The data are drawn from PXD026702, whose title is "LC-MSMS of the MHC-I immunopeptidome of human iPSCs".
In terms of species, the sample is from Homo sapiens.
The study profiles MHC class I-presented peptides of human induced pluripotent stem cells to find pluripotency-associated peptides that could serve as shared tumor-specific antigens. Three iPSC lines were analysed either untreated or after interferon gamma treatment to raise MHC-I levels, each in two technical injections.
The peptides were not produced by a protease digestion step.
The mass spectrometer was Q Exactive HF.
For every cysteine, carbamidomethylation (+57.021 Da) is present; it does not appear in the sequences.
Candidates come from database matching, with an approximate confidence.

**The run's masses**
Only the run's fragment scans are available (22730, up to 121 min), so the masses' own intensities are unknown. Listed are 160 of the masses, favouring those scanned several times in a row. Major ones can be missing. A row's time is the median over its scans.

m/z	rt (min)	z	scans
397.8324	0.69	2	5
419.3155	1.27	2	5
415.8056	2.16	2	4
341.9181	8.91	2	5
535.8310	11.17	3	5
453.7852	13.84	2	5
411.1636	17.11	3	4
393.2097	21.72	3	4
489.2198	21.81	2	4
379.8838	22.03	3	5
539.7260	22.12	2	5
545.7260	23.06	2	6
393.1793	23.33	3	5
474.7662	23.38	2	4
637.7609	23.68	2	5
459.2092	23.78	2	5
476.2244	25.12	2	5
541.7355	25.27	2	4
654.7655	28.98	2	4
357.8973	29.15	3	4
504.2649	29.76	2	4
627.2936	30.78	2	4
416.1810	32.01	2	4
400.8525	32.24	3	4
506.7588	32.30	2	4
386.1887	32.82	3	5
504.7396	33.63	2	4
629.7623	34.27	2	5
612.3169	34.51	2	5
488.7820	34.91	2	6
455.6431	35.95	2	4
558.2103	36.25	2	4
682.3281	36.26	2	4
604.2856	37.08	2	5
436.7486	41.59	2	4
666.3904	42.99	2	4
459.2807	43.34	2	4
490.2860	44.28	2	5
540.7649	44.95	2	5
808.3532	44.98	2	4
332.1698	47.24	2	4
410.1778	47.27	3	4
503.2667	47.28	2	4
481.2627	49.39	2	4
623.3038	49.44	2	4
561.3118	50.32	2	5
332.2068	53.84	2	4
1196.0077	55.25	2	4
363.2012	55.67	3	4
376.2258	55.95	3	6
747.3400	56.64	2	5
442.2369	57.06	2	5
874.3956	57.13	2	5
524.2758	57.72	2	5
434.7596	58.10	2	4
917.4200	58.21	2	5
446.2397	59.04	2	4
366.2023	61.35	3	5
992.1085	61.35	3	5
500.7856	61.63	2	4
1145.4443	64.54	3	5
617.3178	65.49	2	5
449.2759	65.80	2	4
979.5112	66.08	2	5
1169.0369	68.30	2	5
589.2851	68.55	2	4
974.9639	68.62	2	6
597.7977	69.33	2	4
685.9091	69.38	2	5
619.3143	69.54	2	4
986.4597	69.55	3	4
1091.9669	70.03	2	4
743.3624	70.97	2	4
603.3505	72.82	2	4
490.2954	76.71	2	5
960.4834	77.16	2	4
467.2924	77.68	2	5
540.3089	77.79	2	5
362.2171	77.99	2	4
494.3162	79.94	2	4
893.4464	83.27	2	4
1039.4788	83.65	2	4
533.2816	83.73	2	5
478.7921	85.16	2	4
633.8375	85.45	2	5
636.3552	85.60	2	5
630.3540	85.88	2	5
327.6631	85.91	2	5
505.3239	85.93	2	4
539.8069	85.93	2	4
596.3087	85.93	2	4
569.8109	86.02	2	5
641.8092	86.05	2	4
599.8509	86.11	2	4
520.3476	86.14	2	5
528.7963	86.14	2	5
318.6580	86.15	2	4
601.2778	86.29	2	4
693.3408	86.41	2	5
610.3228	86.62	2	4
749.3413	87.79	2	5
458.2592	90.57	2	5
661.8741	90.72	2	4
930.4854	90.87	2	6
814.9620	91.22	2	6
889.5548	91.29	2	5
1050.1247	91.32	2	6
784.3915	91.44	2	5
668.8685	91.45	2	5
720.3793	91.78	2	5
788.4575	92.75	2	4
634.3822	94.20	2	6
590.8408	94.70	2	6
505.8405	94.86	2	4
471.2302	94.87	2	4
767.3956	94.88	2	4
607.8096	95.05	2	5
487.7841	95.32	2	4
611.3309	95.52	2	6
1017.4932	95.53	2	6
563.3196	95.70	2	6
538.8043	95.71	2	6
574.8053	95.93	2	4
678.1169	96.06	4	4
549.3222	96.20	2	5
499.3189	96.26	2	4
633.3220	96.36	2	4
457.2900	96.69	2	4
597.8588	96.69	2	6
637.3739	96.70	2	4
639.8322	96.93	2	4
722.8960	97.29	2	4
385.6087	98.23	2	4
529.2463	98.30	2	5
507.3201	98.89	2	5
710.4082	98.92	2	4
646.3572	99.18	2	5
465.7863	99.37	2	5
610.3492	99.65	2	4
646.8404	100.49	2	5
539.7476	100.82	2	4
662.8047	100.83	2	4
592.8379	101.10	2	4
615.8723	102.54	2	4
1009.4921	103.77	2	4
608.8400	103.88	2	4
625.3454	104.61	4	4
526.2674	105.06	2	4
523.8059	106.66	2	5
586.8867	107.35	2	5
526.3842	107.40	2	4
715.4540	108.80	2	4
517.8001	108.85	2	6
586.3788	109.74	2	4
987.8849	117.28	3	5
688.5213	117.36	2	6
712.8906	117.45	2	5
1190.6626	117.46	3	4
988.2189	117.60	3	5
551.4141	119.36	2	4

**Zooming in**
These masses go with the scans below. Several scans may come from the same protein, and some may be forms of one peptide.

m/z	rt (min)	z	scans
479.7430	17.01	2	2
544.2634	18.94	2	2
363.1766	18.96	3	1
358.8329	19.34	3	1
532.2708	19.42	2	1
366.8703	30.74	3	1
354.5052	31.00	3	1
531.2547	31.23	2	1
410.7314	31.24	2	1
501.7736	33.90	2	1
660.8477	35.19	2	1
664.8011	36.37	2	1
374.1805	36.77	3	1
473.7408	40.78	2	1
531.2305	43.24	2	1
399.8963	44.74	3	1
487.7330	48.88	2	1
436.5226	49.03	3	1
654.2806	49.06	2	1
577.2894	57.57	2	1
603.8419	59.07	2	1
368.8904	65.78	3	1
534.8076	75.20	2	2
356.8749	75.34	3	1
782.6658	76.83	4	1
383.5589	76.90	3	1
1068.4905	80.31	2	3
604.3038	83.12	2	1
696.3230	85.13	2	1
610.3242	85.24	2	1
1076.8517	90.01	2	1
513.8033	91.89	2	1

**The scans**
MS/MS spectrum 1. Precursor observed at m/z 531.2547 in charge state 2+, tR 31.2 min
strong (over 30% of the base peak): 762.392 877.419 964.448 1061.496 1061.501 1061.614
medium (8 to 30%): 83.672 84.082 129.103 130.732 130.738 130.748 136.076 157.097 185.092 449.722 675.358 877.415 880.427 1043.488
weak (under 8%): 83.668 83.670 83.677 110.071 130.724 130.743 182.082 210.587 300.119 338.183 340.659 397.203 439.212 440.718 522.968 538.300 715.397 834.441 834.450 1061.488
Fragment assignments:
182.082: y1+ +Y
538.300: y4+ +RLS
675.358: y5+ +H
338.183: y5++
762.392: y6+ +S
877.415: y7+ +D
439.212: y7++
964.448: y8+ +S
185.092: b2+ +PS
300.119: b3+ +D
340.659: b6++ +SHR
397.203: b7++ +L
880.427: b8+ +S
440.718: b8++
157.097: a2+
1061.501: prec+
110.071: imm(H)
136.076: imm(Y)
Top candidate: PSDSHRLSY, probability 99%

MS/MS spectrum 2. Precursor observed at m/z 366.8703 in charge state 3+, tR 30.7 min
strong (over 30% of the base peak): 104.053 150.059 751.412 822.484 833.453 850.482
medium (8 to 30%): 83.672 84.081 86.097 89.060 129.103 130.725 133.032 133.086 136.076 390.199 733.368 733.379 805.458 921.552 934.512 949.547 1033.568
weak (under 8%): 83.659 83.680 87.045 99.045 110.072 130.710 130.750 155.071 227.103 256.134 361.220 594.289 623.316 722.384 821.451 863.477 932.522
Fragment assignments:
150.059: y1+ +M
129.103: b2++ +KK
751.412: b6+
850.482: b7+ +V
949.547: b8+ +V
833.453: b7-NH3+
932.522: b8-NH3+
822.484: a7+
921.552: a8+
84.081: imm(K-NH3)
86.097: imm(L/I)
104.053: imm(M)
110.072: imm(H)
Top candidate: KKIEHDVVM, probability 99%

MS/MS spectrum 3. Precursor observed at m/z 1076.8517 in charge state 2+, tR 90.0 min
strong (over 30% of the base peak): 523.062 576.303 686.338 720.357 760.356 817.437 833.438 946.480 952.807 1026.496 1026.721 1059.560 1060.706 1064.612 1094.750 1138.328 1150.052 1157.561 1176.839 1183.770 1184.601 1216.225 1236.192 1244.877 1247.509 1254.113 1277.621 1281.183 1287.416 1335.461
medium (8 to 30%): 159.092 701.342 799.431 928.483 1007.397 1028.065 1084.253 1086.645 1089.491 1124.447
Fragment assignments: none made
Top candidate: not identified

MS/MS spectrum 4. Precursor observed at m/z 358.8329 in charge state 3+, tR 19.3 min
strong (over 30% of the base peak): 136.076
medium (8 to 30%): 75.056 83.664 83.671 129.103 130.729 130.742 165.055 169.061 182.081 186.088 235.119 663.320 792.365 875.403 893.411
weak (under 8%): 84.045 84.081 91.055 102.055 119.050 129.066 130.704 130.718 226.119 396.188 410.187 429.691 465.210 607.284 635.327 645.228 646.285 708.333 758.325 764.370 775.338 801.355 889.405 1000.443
Fragment assignments:
182.081: y1+ +Y
646.285: y5+
889.405: y7+ +DK
186.088: b2+ +GQ
663.320: b6+
792.365: b7+ +E
893.411: b8+ +T
1000.443: y8-NH3+
169.061: b2-NH3+
775.338: b7-NH3+
875.403: b8-H2O+
635.327: a6+
764.370: a7+
235.119: int. PH
465.210: int. PHET
84.045: imm(E-H2O)
84.081: imm(K-NH3)
102.055: imm(E)
136.076: imm(Y)
Top candidate: GQDKPHETY, probability 99%

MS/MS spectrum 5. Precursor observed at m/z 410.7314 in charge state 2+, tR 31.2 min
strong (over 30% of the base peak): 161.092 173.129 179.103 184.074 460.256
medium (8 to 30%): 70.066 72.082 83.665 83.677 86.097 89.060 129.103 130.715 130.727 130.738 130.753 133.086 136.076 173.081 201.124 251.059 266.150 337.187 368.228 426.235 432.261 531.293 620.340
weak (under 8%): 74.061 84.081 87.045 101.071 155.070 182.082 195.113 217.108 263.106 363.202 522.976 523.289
Fragment assignments:
161.092: y2+ +AA
426.235: y5+ +PPA
523.289: y6+ +P
620.340: y7+ +P
201.124: b2+ +TV
74.061: a1+
173.129: a2+
266.150: int. PPA
337.187: int. PPAA
363.202: int. PPPA
460.256: int. PPPPA
531.293: int. PPPPAA
70.066: imm(P)
72.082: imm(V)
Top candidate: TVPPPPAAA, probability 99%

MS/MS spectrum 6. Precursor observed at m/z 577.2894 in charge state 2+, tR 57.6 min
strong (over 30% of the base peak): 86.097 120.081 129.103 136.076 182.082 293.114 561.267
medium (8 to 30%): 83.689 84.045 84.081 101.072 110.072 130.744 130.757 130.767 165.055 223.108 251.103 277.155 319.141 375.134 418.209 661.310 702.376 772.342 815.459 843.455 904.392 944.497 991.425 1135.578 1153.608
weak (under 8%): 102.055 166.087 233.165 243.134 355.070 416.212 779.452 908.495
Fragment assignments:
182.082: y1+ +Y
843.455: b7+
293.114: y2-H2O+
779.452: b7-CH4SO+
908.495: b8-CH4SO+
815.459: a7+
84.045: imm(E-H2O)
84.081: imm(K-NH3)
86.097: imm(L/I)
102.055: imm(E)
110.072: imm(H)
120.081: imm(F)
136.076: imm(Y)
Top candidate: HKAM[Oxidation]VFLEY, probability 90%

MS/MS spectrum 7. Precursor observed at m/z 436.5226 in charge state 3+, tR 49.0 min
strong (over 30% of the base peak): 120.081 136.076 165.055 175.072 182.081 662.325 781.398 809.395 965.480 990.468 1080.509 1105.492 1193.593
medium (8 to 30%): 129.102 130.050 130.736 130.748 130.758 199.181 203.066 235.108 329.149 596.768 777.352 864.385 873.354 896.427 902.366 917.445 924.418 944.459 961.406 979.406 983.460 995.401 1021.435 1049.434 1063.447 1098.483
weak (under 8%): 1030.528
Fragment assignments:
182.081: y1+ +Y
329.149: y2+ +F
990.468: y7+
1105.492: y8+ +D
596.768: y9++ +S
203.066: b2+ +DS
864.385: b7+
979.406: b8+ +D
961.406: b8-H2O+
175.072: a2+
120.081: imm(F)
136.076: imm(Y)
Top candidate: DSDFRKDDFY, probability 99%

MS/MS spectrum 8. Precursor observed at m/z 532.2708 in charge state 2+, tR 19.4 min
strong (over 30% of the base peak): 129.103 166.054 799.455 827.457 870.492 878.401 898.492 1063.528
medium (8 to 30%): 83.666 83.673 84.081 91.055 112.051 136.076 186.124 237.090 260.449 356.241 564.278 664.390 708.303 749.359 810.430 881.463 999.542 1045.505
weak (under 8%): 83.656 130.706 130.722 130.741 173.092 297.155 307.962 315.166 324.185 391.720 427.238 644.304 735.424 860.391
Fragment assignments:
166.054: y1+ +M[Oxidation]
237.090: y2+ +A
708.303: y6+
356.241: b3+ +RKA
664.390: b6+ +PPN
827.457: b7+ +Y
898.492: b8+ +A
173.092: y2-CH4SO+
644.304: y6-CH4SO+
324.185: b6-NH3++
810.430: b7-NH3+
881.463: b8-NH3+
799.455: a7+
870.492: a8+
84.081: imm(K-NH3)
136.076: imm(Y)
Top candidate: RKAPPNYAM[Oxidation], probability 99%

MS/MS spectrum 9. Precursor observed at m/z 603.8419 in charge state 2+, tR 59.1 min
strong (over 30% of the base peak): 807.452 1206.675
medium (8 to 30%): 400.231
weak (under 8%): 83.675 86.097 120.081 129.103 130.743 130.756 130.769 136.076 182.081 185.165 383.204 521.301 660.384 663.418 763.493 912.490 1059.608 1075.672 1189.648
Fragment assignments:
807.452: y6+
400.231: b3+ +RKD
521.301: b8++
383.204: b3-NH3+
1206.675: prec+
86.097: imm(L/I)
120.081: imm(F)
Top candidate: RKDPRQIFF, probability 90%

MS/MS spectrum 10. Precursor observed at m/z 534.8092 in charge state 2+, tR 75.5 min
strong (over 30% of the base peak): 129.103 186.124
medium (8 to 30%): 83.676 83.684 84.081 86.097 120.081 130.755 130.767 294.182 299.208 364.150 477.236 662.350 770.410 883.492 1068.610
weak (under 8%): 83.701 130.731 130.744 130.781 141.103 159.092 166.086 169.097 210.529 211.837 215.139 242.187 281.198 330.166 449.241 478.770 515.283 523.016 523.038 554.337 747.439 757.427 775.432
Fragment assignments:
166.086: y1+ +F
294.182: y2+ +K
554.337: y4+ +FI
770.410: y6+ +TD
883.492: y7+ +I
186.124: b2+ +GK
299.208: b3+ +I
515.283: b5+ +TD
662.350: b6+ +F
775.432: b7+ +I
169.097: b2-NH3+
281.198: b3-H2O+
757.427: b7-H2O+
747.439: a7+
1068.610: prec+
330.166: int. ITD
364.150: int. TDF
477.236: int. ITDF
84.081: imm(K-NH3)
86.097: imm(L/I)
120.081: imm(F)
Top candidate: GKITDFIKF, probability 99%

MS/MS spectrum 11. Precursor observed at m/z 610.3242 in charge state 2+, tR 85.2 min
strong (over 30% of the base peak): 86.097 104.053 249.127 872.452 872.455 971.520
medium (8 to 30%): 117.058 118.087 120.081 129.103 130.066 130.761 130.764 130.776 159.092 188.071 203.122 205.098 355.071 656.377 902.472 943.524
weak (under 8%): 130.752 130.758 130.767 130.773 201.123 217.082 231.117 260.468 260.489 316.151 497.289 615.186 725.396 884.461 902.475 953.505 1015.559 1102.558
Fragment assignments:
118.087: y1+ +V
249.127: y2+ +M
656.377: b5+
872.452: b7+ +SE
971.520: b8+ +V
1102.558: b9+ +M
231.117: y2-H2O+
725.396: b6-H2O+
953.505: b8-H2O+
943.524: a8+
201.123: int. IS
217.082: int. SE
316.151: int. DIS
86.097: imm(L/I)
104.053: imm(M)
159.092: imm(W)
Top candidate: KLWDISEVMV, probability 90%

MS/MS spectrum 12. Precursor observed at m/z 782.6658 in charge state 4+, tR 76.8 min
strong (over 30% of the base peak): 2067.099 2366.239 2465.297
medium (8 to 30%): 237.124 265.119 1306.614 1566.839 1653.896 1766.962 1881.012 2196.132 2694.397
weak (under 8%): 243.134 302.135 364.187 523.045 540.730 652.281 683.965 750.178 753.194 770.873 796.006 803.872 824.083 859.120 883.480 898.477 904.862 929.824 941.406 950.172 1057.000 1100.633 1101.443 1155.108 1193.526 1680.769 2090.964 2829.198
Fragment assignments: none made
Top candidate: none found

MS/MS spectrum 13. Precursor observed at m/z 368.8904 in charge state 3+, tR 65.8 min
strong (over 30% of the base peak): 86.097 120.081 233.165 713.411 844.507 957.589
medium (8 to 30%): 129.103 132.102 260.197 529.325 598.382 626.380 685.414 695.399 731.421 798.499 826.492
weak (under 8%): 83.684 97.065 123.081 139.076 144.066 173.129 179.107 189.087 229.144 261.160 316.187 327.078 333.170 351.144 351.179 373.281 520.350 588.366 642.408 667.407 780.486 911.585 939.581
Fragment assignments:
132.102: y1+ +L
316.187: y3+ +PS
844.507: y7+
957.589: y8+ +L
261.160: b2+ +FL
642.408: b5+ +PRK
826.492: y7-H2O+
939.581: y8-H2O+
233.165: a2+
529.325: int. PRKF
626.380: int. PRKFP
713.411: int. PRKFPS
86.097: imm(L/I)
120.081: imm(F)
Top candidate: FLPRKFPSL, probability 99%

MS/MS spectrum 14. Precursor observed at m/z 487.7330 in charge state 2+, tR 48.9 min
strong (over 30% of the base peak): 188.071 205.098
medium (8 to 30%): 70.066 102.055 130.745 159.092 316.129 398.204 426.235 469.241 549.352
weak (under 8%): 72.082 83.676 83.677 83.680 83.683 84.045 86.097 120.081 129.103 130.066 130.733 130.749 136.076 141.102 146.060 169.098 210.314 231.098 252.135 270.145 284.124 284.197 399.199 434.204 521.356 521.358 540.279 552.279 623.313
Fragment assignments:
205.098: y1+ +W
169.098: b2+ +AP
270.145: b3+ +T
469.241: b5+ +AQ
540.279: b6+ +A
316.129: y2-H2O+
252.135: b3-H2O+
623.313: b7-H2O+
141.102: a2+
398.204: int. PTAQ
70.066: imm(P)
84.045: imm(E-H2O)
102.055: imm(E)
159.092: imm(W)
Top candidate: APTAQATEW, probability 99%

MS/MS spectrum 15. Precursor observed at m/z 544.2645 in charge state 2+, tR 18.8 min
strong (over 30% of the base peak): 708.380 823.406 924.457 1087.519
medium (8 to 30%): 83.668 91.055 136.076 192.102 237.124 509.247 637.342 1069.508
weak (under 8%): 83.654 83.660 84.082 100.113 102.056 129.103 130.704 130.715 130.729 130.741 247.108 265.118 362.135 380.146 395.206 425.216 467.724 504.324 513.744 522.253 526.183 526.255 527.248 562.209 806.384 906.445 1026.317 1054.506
Fragment assignments:
395.206: y3+ +RGY
509.247: y4+ +N
637.342: y5+ +K
708.380: y6+ +A
823.406: y7+ +D
924.457: y8+ +T
265.118: b2+ +YT
380.146: b3+ +D
425.216: b7++
906.445: b8+ +G
806.384: y7-NH3+
247.108: b2-H2O+
362.135: b3-H2O+
237.124: a2+
1087.519: prec+
84.082: imm(K-NH3)
136.076: imm(Y)
Top candidate: YTDAKNRGY, probability 99%

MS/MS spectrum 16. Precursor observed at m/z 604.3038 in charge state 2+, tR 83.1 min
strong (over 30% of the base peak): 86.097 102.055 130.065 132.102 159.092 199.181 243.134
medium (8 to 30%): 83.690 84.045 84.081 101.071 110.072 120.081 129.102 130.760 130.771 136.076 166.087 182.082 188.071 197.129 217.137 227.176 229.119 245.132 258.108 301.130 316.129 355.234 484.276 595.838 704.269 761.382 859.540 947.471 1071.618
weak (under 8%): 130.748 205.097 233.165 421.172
Fragment assignments:
132.102: y1+ +L
227.176: b2+ +LL
355.234: b3+ +Q
484.276: b4+ +E
761.382: b6+ +YN
947.471: b7+ +W
243.134: y2-H2O+
199.181: a2+
258.108: int. QE
301.130: int. NW
316.129: int. WE
421.172: int. QEY
84.045: imm(E-H2O)
86.097: imm(L/I)
101.071: imm(Q)
102.055: imm(E)
136.076: imm(Y)
159.092: imm(W)
Top candidate: LLQEYNWEL, probability 99%

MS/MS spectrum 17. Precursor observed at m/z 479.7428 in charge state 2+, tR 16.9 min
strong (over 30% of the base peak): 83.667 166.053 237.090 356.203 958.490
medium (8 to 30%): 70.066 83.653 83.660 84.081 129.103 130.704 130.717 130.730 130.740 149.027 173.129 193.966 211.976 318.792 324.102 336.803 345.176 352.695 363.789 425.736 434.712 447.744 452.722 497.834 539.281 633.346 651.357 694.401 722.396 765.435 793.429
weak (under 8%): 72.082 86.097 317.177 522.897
Fragment assignments:
166.053: y1+ +M[Oxidation]
237.090: y2+ +A
356.203: b3+ +RQA
651.357: b6+ +PPT
722.396: b7+ +A
793.429: b8+ +A
345.176: y4-CH4SO+
539.281: y6-CH4SO+
633.346: b6-H2O+
317.177: b6-H2O++
352.695: b7-H2O++
694.401: a7+
765.435: a8+
447.744: prec-CH4SO++
70.066: imm(P)
Top candidate: RQAPPTAAM[Oxidation], probability 99%

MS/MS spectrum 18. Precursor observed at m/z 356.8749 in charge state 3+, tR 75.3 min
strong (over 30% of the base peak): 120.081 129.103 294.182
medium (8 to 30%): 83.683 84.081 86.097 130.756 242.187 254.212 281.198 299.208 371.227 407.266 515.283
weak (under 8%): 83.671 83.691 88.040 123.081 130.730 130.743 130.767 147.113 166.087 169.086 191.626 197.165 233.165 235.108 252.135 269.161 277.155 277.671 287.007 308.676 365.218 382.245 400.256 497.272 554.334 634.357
The same neutral mass as scan 10, in a different charge state and at about the same time. Recurring here: that scan's b3+, b5+, y1+, y2+ and y4+.
Fragment assignments:
166.087: y1+ +F
294.182: y2+ +K
407.266: y3+ +I
554.334: y4+ +F
277.671: y4++
299.208: b3+ +GKI
400.256: b4+ +T
515.283: b5+ +D
277.155: y2-NH3+
269.161: y4-NH3++
281.198: b3-H2O+
382.245: b4-H2O+
191.626: b4-H2O++
497.272: b5-H2O+
242.187: int. KI
84.081: imm(K-NH3)
86.097: imm(L/I)
88.040: imm(D)
120.081: imm(F)
Top candidate: GKITDFIKF, probability 99%

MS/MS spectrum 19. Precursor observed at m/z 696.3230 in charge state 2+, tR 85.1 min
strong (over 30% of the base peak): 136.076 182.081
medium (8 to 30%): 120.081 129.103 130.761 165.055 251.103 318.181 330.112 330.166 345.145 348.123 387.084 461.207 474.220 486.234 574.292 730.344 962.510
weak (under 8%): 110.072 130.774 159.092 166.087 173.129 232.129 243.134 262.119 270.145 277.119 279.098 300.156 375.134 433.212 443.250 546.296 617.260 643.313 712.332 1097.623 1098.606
Fragment assignments:
182.081: y1+ +Y
345.145: y2+ +Y
348.123: b3+ +MSE
461.207: b4+ +L
574.292: b5+ +I
330.112: b3-H2O+
643.313: b6-H2O+
730.344: b7-H2O+
433.212: a4+
546.296: a5+
243.134: int. EL
251.103: int. DY-CO
279.098: int. DY
300.156: int. IAD
330.166: int. SEL
443.250: int. SELI
136.076: imm(Y)
Top candidate: MSELISSIADYY, probability 90%

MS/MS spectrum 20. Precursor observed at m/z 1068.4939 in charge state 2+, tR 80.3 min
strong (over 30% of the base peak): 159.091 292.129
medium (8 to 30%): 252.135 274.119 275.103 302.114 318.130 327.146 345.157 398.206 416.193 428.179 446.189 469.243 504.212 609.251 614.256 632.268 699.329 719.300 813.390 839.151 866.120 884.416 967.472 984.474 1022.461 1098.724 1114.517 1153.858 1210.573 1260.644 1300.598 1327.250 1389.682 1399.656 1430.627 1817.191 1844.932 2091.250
Fragment assignments:
292.129: y2+ +WS
609.251: y5+ +TTD
1022.461: y9+
274.119: b2+ +WS
345.157: b3+ +A
416.193: b4+ +A
813.390: b8+
1114.517: b11+ +ATE
1300.598: b12+ +W
1399.656: b13+ +V
719.300: y7-H2O+
327.146: b3-H2O+
967.472: b10-H2O+
302.114: int. DW
318.130: int. TTD
398.206: int. PTAQ
469.243: int. PTAQA
504.212: int. TTDW
159.091: imm(W)
Top candidate: WSAAPTAQATEWVGATTDWS, probability 90%

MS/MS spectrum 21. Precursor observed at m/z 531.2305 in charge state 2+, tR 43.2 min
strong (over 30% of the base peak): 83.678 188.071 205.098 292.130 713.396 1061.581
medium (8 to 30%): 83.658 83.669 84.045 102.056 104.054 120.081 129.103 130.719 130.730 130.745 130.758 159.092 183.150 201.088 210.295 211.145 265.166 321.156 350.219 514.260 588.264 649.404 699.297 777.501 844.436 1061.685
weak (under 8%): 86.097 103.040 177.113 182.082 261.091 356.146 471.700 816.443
Fragment assignments:
205.098: y1+ +W
292.130: y2+ +S
699.297: b6+
84.045: imm(E-H2O)
102.056: imm(E)
159.092: imm(W)
Top candidate: TPEENQASW, probability 90%

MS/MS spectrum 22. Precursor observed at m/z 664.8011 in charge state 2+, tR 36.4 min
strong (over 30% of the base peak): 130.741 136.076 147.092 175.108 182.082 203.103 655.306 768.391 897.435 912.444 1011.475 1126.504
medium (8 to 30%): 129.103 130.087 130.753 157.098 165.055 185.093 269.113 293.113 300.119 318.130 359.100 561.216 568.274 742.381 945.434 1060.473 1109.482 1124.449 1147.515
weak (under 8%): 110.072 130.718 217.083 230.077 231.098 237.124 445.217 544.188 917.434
Fragment assignments:
182.082: y1+ +Y
568.274: y4+ +RTE
655.306: y5+ +S
768.391: y6+ +I
897.435: y7+ +E
1011.475: y8+ +N
1126.504: y9+ +D
203.103: b2+ +TT
318.130: b3+ +D
561.216: b5+ +NE
917.434: b8+ +ISR
1147.515: b10+ +TE
293.113: y2-H2O+
1109.482: y9-NH3+
185.093: b2-H2O+
300.119: b3-H2O+
544.188: b5-NH3+
175.108: a2+
217.083: int. TD
230.077: int. DN
231.098: int. TE
136.076: imm(Y)
Top candidate: TTDNEISRTEY, probability 99%

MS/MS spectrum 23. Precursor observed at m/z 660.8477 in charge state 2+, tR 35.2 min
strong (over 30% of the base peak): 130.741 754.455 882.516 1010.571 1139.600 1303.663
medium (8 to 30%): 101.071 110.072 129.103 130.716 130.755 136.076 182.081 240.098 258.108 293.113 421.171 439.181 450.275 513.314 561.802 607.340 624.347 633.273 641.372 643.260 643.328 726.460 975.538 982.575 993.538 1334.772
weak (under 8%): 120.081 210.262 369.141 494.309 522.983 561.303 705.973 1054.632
Fragment assignments:
182.081: y1+ +Y
439.181: y3+ +QE
513.314: b4+
641.372: b5+ +Q
754.455: b6+ +L
882.516: b7+ +Q
1010.571: b8+ +Q
293.113: y2-H2O+
421.171: y3-H2O+
624.347: b5-NH3+
993.538: b8-NH3+
561.303: b9-H2O++
561.802: b9-NH3++
726.460: a6+
982.575: a8+
240.098: int. EQ-H2O
258.108: int. EQ
101.071: imm(Q)
136.076: imm(Y)
Top candidate: RKVEQLQQEY, probability 99%

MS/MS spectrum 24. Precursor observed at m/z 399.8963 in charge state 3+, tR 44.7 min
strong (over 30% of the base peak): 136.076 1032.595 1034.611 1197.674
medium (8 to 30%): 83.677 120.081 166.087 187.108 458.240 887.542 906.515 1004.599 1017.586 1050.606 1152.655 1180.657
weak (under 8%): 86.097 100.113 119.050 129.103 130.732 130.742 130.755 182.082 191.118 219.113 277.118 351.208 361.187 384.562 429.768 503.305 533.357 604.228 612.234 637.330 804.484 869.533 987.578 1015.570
Fragment assignments:
166.087: y1+ +F
637.330: y5+
906.515: y7+ +RI
1034.611: y8+ +K
804.484: b6+
1032.595: b8+ +VE
277.118: y2-H2O+
1017.586: y8-NH3+
1015.570: b8-NH3+
1004.599: a8+
1197.674: prec+
86.097: imm(L/I)
120.081: imm(F)
136.076: imm(Y)
Top candidate: YKRISRVEF, probability 99%

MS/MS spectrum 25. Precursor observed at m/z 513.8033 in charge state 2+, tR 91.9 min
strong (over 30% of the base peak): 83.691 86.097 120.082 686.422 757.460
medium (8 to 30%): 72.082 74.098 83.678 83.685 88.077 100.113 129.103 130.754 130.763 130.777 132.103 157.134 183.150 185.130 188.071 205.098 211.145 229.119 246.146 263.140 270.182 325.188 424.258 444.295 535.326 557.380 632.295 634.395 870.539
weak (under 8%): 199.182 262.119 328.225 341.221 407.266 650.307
Fragment assignments:
132.103: y1+ +L
246.146: y2+ +N
211.145: b2+ +PL
407.266: b4+ +PV
535.326: b5+ +Q
634.395: b6+ +V
229.119: y2-NH3+
183.150: a2+
325.188: int. PVQ
424.258: int. PVQV
72.082: imm(V)
86.097: imm(L/I)
120.082: imm(F)
Top candidate: PLPVQVFNL, probability 99%

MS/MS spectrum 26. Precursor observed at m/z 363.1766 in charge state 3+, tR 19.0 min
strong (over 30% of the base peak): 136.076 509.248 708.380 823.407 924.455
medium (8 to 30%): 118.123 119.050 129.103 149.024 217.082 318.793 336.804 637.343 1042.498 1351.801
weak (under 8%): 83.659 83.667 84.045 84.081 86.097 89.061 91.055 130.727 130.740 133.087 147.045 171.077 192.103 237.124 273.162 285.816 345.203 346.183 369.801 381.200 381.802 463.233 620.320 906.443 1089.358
Same neutral mass as scan 15, at another charge and at about the same time. Shared peaks include that scan's b8+, y4+, y5+, y6+, y7+ and y8+.
Fragment assignments:
509.248: y4+
637.343: y5+ +K
708.380: y6+ +A
823.407: y7+ +D
924.455: y8+ +T
906.443: b8+
620.320: y5-NH3+
346.183: y6-NH3++
237.124: a2+
217.082: int. TD
84.081: imm(K-NH3)
136.076: imm(Y)
Top candidate: YTDAKNRGY, probability 99%

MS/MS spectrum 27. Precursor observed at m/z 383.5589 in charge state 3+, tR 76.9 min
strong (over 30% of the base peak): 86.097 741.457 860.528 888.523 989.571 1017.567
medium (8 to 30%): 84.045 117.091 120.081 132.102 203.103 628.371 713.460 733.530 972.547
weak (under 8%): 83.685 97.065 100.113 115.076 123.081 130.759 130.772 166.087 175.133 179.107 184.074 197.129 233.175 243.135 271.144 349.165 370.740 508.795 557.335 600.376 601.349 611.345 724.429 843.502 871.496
Fragment assignments:
132.102: y1+ +I
557.335: b4+
628.371: b5+ +A
741.457: b6+ +I
888.523: b7+ +F
1017.567: b8+ +E
243.135: y2-H2O+
611.345: b5-NH3+
724.429: b6-NH3+
871.496: b7-NH3+
600.376: a5+
713.460: a6+
860.528: a7+
989.571: a8+
84.045: imm(E-H2O)
86.097: imm(L/I)
120.081: imm(F)
Top candidate: RLMRAIFEI, probability 99%

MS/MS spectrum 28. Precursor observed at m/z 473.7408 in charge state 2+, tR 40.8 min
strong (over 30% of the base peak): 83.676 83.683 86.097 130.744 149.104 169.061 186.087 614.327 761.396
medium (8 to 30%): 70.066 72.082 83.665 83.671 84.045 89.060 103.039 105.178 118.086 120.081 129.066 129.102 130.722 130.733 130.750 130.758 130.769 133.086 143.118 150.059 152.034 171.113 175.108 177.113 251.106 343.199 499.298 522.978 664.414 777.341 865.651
Fragment assignments:
118.086: y1+ +V
175.108: y2+ +G
343.199: y4+ +PA
499.298: y5+ +R
614.327: y6+ +D
761.396: y7+ +F
186.087: b2+ +GQ
169.061: b2-NH3+
70.066: imm(P)
72.082: imm(V)
84.045: imm(Q-NH3)
120.081: imm(F)
Top candidate: GQFDRPAGV, probability 99%

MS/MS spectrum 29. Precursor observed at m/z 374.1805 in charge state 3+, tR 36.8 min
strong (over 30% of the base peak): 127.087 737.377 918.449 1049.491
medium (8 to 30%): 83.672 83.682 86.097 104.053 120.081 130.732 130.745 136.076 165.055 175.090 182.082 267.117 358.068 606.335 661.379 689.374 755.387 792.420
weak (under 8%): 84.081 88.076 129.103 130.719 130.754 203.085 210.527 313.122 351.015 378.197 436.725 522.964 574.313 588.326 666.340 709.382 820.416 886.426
Fragment assignments:
182.082: y1+ +Y
313.122: y2+ +M
755.387: y6+
378.197: y6++
918.449: y7+ +Y
1049.491: y8+ +M
203.085: b2+ +AM
737.377: b6+
175.090: a2+
709.382: a6+
84.081: imm(K-NH3)
104.053: imm(M)
136.076: imm(Y)
Top candidate: AMYSRKAMY, probability 99%

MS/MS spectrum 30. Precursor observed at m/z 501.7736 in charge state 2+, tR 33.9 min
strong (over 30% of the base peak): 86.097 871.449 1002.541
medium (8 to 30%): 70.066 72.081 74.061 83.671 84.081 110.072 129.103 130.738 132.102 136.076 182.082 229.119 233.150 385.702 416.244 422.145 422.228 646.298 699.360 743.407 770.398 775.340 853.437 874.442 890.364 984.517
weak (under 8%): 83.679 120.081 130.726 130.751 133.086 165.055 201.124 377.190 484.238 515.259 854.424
Fragment assignments:
132.102: y1+ +L
233.150: y2+ +T
743.407: y7+
874.442: y8+ +M
416.244: b3+ +KMR
699.360: b6+ +PGE
770.398: b7+ +A
385.702: b7++
871.449: b8+ +T
377.190: b7-NH3++
853.437: b8-H2O+
854.424: b8-NH3+
1002.541: prec+
70.066: imm(P)
74.061: imm(T)
84.081: imm(K-NH3)
86.097: imm(L/I)
Top candidate: KMRPGEATL, probability 99%

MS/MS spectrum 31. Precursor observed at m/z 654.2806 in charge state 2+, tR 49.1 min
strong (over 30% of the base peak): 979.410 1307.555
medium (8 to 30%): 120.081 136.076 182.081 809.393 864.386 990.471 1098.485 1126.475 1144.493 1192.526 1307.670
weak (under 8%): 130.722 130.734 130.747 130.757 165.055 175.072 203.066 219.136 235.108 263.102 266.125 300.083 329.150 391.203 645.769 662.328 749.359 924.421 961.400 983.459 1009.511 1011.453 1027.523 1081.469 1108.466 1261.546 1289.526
Same neutral mass as scan 7, in a different charge state and at about the same time. Shared peaks include scan 7's b2+, b7+, b8+, y1+, y2+ and y7+.
Fragment assignments:
182.081: y1+ +Y
329.150: y2+ +F
990.471: y7+
1192.526: y9+ +SD
203.066: b2+ +DS
749.359: b6+
864.386: b7+ +D
979.410: b8+ +D
1126.475: b9+ +F
300.083: b3-H2O+
961.400: b8-H2O+
1108.466: b9-H2O+
175.072: a2+
1098.485: a9+
645.769: prec-NH3++
1307.555: prec+
235.108: int. DF-CO
263.102: int. DF
120.081: imm(F)
136.076: imm(Y)
Top candidate: DSDFRKDDFY, probability 99%

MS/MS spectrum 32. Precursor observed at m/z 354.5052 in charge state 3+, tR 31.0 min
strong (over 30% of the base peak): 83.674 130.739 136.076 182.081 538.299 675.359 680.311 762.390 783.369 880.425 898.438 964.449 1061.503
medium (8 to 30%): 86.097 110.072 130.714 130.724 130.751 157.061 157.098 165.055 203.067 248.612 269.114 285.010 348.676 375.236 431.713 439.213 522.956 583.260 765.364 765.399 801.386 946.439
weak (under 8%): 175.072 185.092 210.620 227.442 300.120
The same neutral mass as scan 1, in a different charge state and at about the same time. Shared peaks include that scan's b3+, b8+, y1+, y4+, y5+, y6+, y7++ and y8+.
Fragment assignments:
182.081: y1+ +Y
269.114: y2+ +S
538.299: y4+ +RL
675.359: y5+ +H
762.390: y6+ +S
439.213: y7++ +D
964.449: y8+ +S
185.092: b2+ +PS
300.120: b3+ +D
680.311: b6+ +SHR
880.425: b8+ +LS
946.439: y8-H2O+
431.713: b8-H2O++
157.098: a2+
1061.503: prec+
175.072: int. SD-CO
203.067: int. SD
86.097: imm(L/I)
110.072: imm(H)
136.076: imm(Y)
Top candidate: PSDSHRLSY, probability 99%

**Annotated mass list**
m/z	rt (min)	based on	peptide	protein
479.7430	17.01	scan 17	RQAPPTAAM[Oxidation]	ZNF462
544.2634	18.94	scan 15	YTDAKNRGY	MRPL15
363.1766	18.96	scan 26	YTDAKNRGY	MRPL15
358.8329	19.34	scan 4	GQDKPHETY	GTF3C1
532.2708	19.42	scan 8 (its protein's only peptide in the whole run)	RKAPPNYAM[Oxidation]	RTF1 (rests on one peptide)
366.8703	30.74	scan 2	KKIEHDVVM	C19orf53
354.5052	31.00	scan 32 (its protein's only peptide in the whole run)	PSDSHRLSY	NPY1R (rests on one peptide)
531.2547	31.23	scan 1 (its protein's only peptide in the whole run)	PSDSHRLSY	NPY1R (rests on one peptide)
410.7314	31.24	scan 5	TVPPPPAAA	DHX37
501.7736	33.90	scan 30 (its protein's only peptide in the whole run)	KMRPGEATL	WDR4 (rests on one peptide)
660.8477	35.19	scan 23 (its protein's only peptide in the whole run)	RKVEQLQQEY	TRIM25 (rests on one peptide)
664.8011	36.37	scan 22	TTDNEISRTEY	VEZT
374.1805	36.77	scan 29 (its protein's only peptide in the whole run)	AMYSRKAMY	RPL6 (rests on one peptide)
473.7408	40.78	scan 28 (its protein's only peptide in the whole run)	GQFDRPAGV	TRIM71 (rests on one peptide)
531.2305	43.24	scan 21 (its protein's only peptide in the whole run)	TPEENQASW	JPT1 (rests on one peptide)
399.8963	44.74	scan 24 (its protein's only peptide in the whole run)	YKRISRVEF	AURKA (rests on one peptide)
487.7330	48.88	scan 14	APTAQATEW	RPSA2 (or a close relative)
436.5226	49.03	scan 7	DSDFRKDDFY	VEZT
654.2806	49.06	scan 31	DSDFRKDDFY	VEZT
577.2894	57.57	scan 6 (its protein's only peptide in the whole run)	HKAM[Oxidation]VFLEY	FAR1 (rests on one peptide)
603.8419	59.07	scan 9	RKDPRQIFF	MRPL15
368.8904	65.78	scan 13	FLPRKFPSL	BOP1
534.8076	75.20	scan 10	GKITDFIKF	RPS4X
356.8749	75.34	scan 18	GKITDFIKF	RPS4X
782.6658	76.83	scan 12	unknown	-
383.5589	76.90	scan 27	RLMRAIFEI	SNRNP200
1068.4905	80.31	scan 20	WSAAPTAQATEWVGATTDWS	RPSA2 (or a close relative)
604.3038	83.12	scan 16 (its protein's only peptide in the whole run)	LLQEYNWEL	GAD2 (rests on one peptide)
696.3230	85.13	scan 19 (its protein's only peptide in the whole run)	MSELISSIADYY	METTL25 (rests on one peptide)
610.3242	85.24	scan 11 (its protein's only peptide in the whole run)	KLWDISEVMV	RDH14 (rests on one peptide)
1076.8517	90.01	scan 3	unknown	-
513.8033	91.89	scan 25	PLPVQVFNL	GPS1

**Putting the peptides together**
- Scans 7, 22 and 31: 2 peptides of Vezatin (VEZT, Q9HBM0). These scans cover residues 553-562 and 653-663 of its 779 residues.
- Scans 9, 15 and 26: 2 peptides of Large ribosomal subunit protein uL15m (MRPL15, Q9P015). These scans cover residues 214-222 and 259-267 of its 296 residues.
- Scans 14 and 20: 2 peptides of Small ribosomal subunit protein uS2B (RPSA2, A0A8I5KQE6). These scans cover residues 276-295 of its 295 residues. Each could also come from a close relative.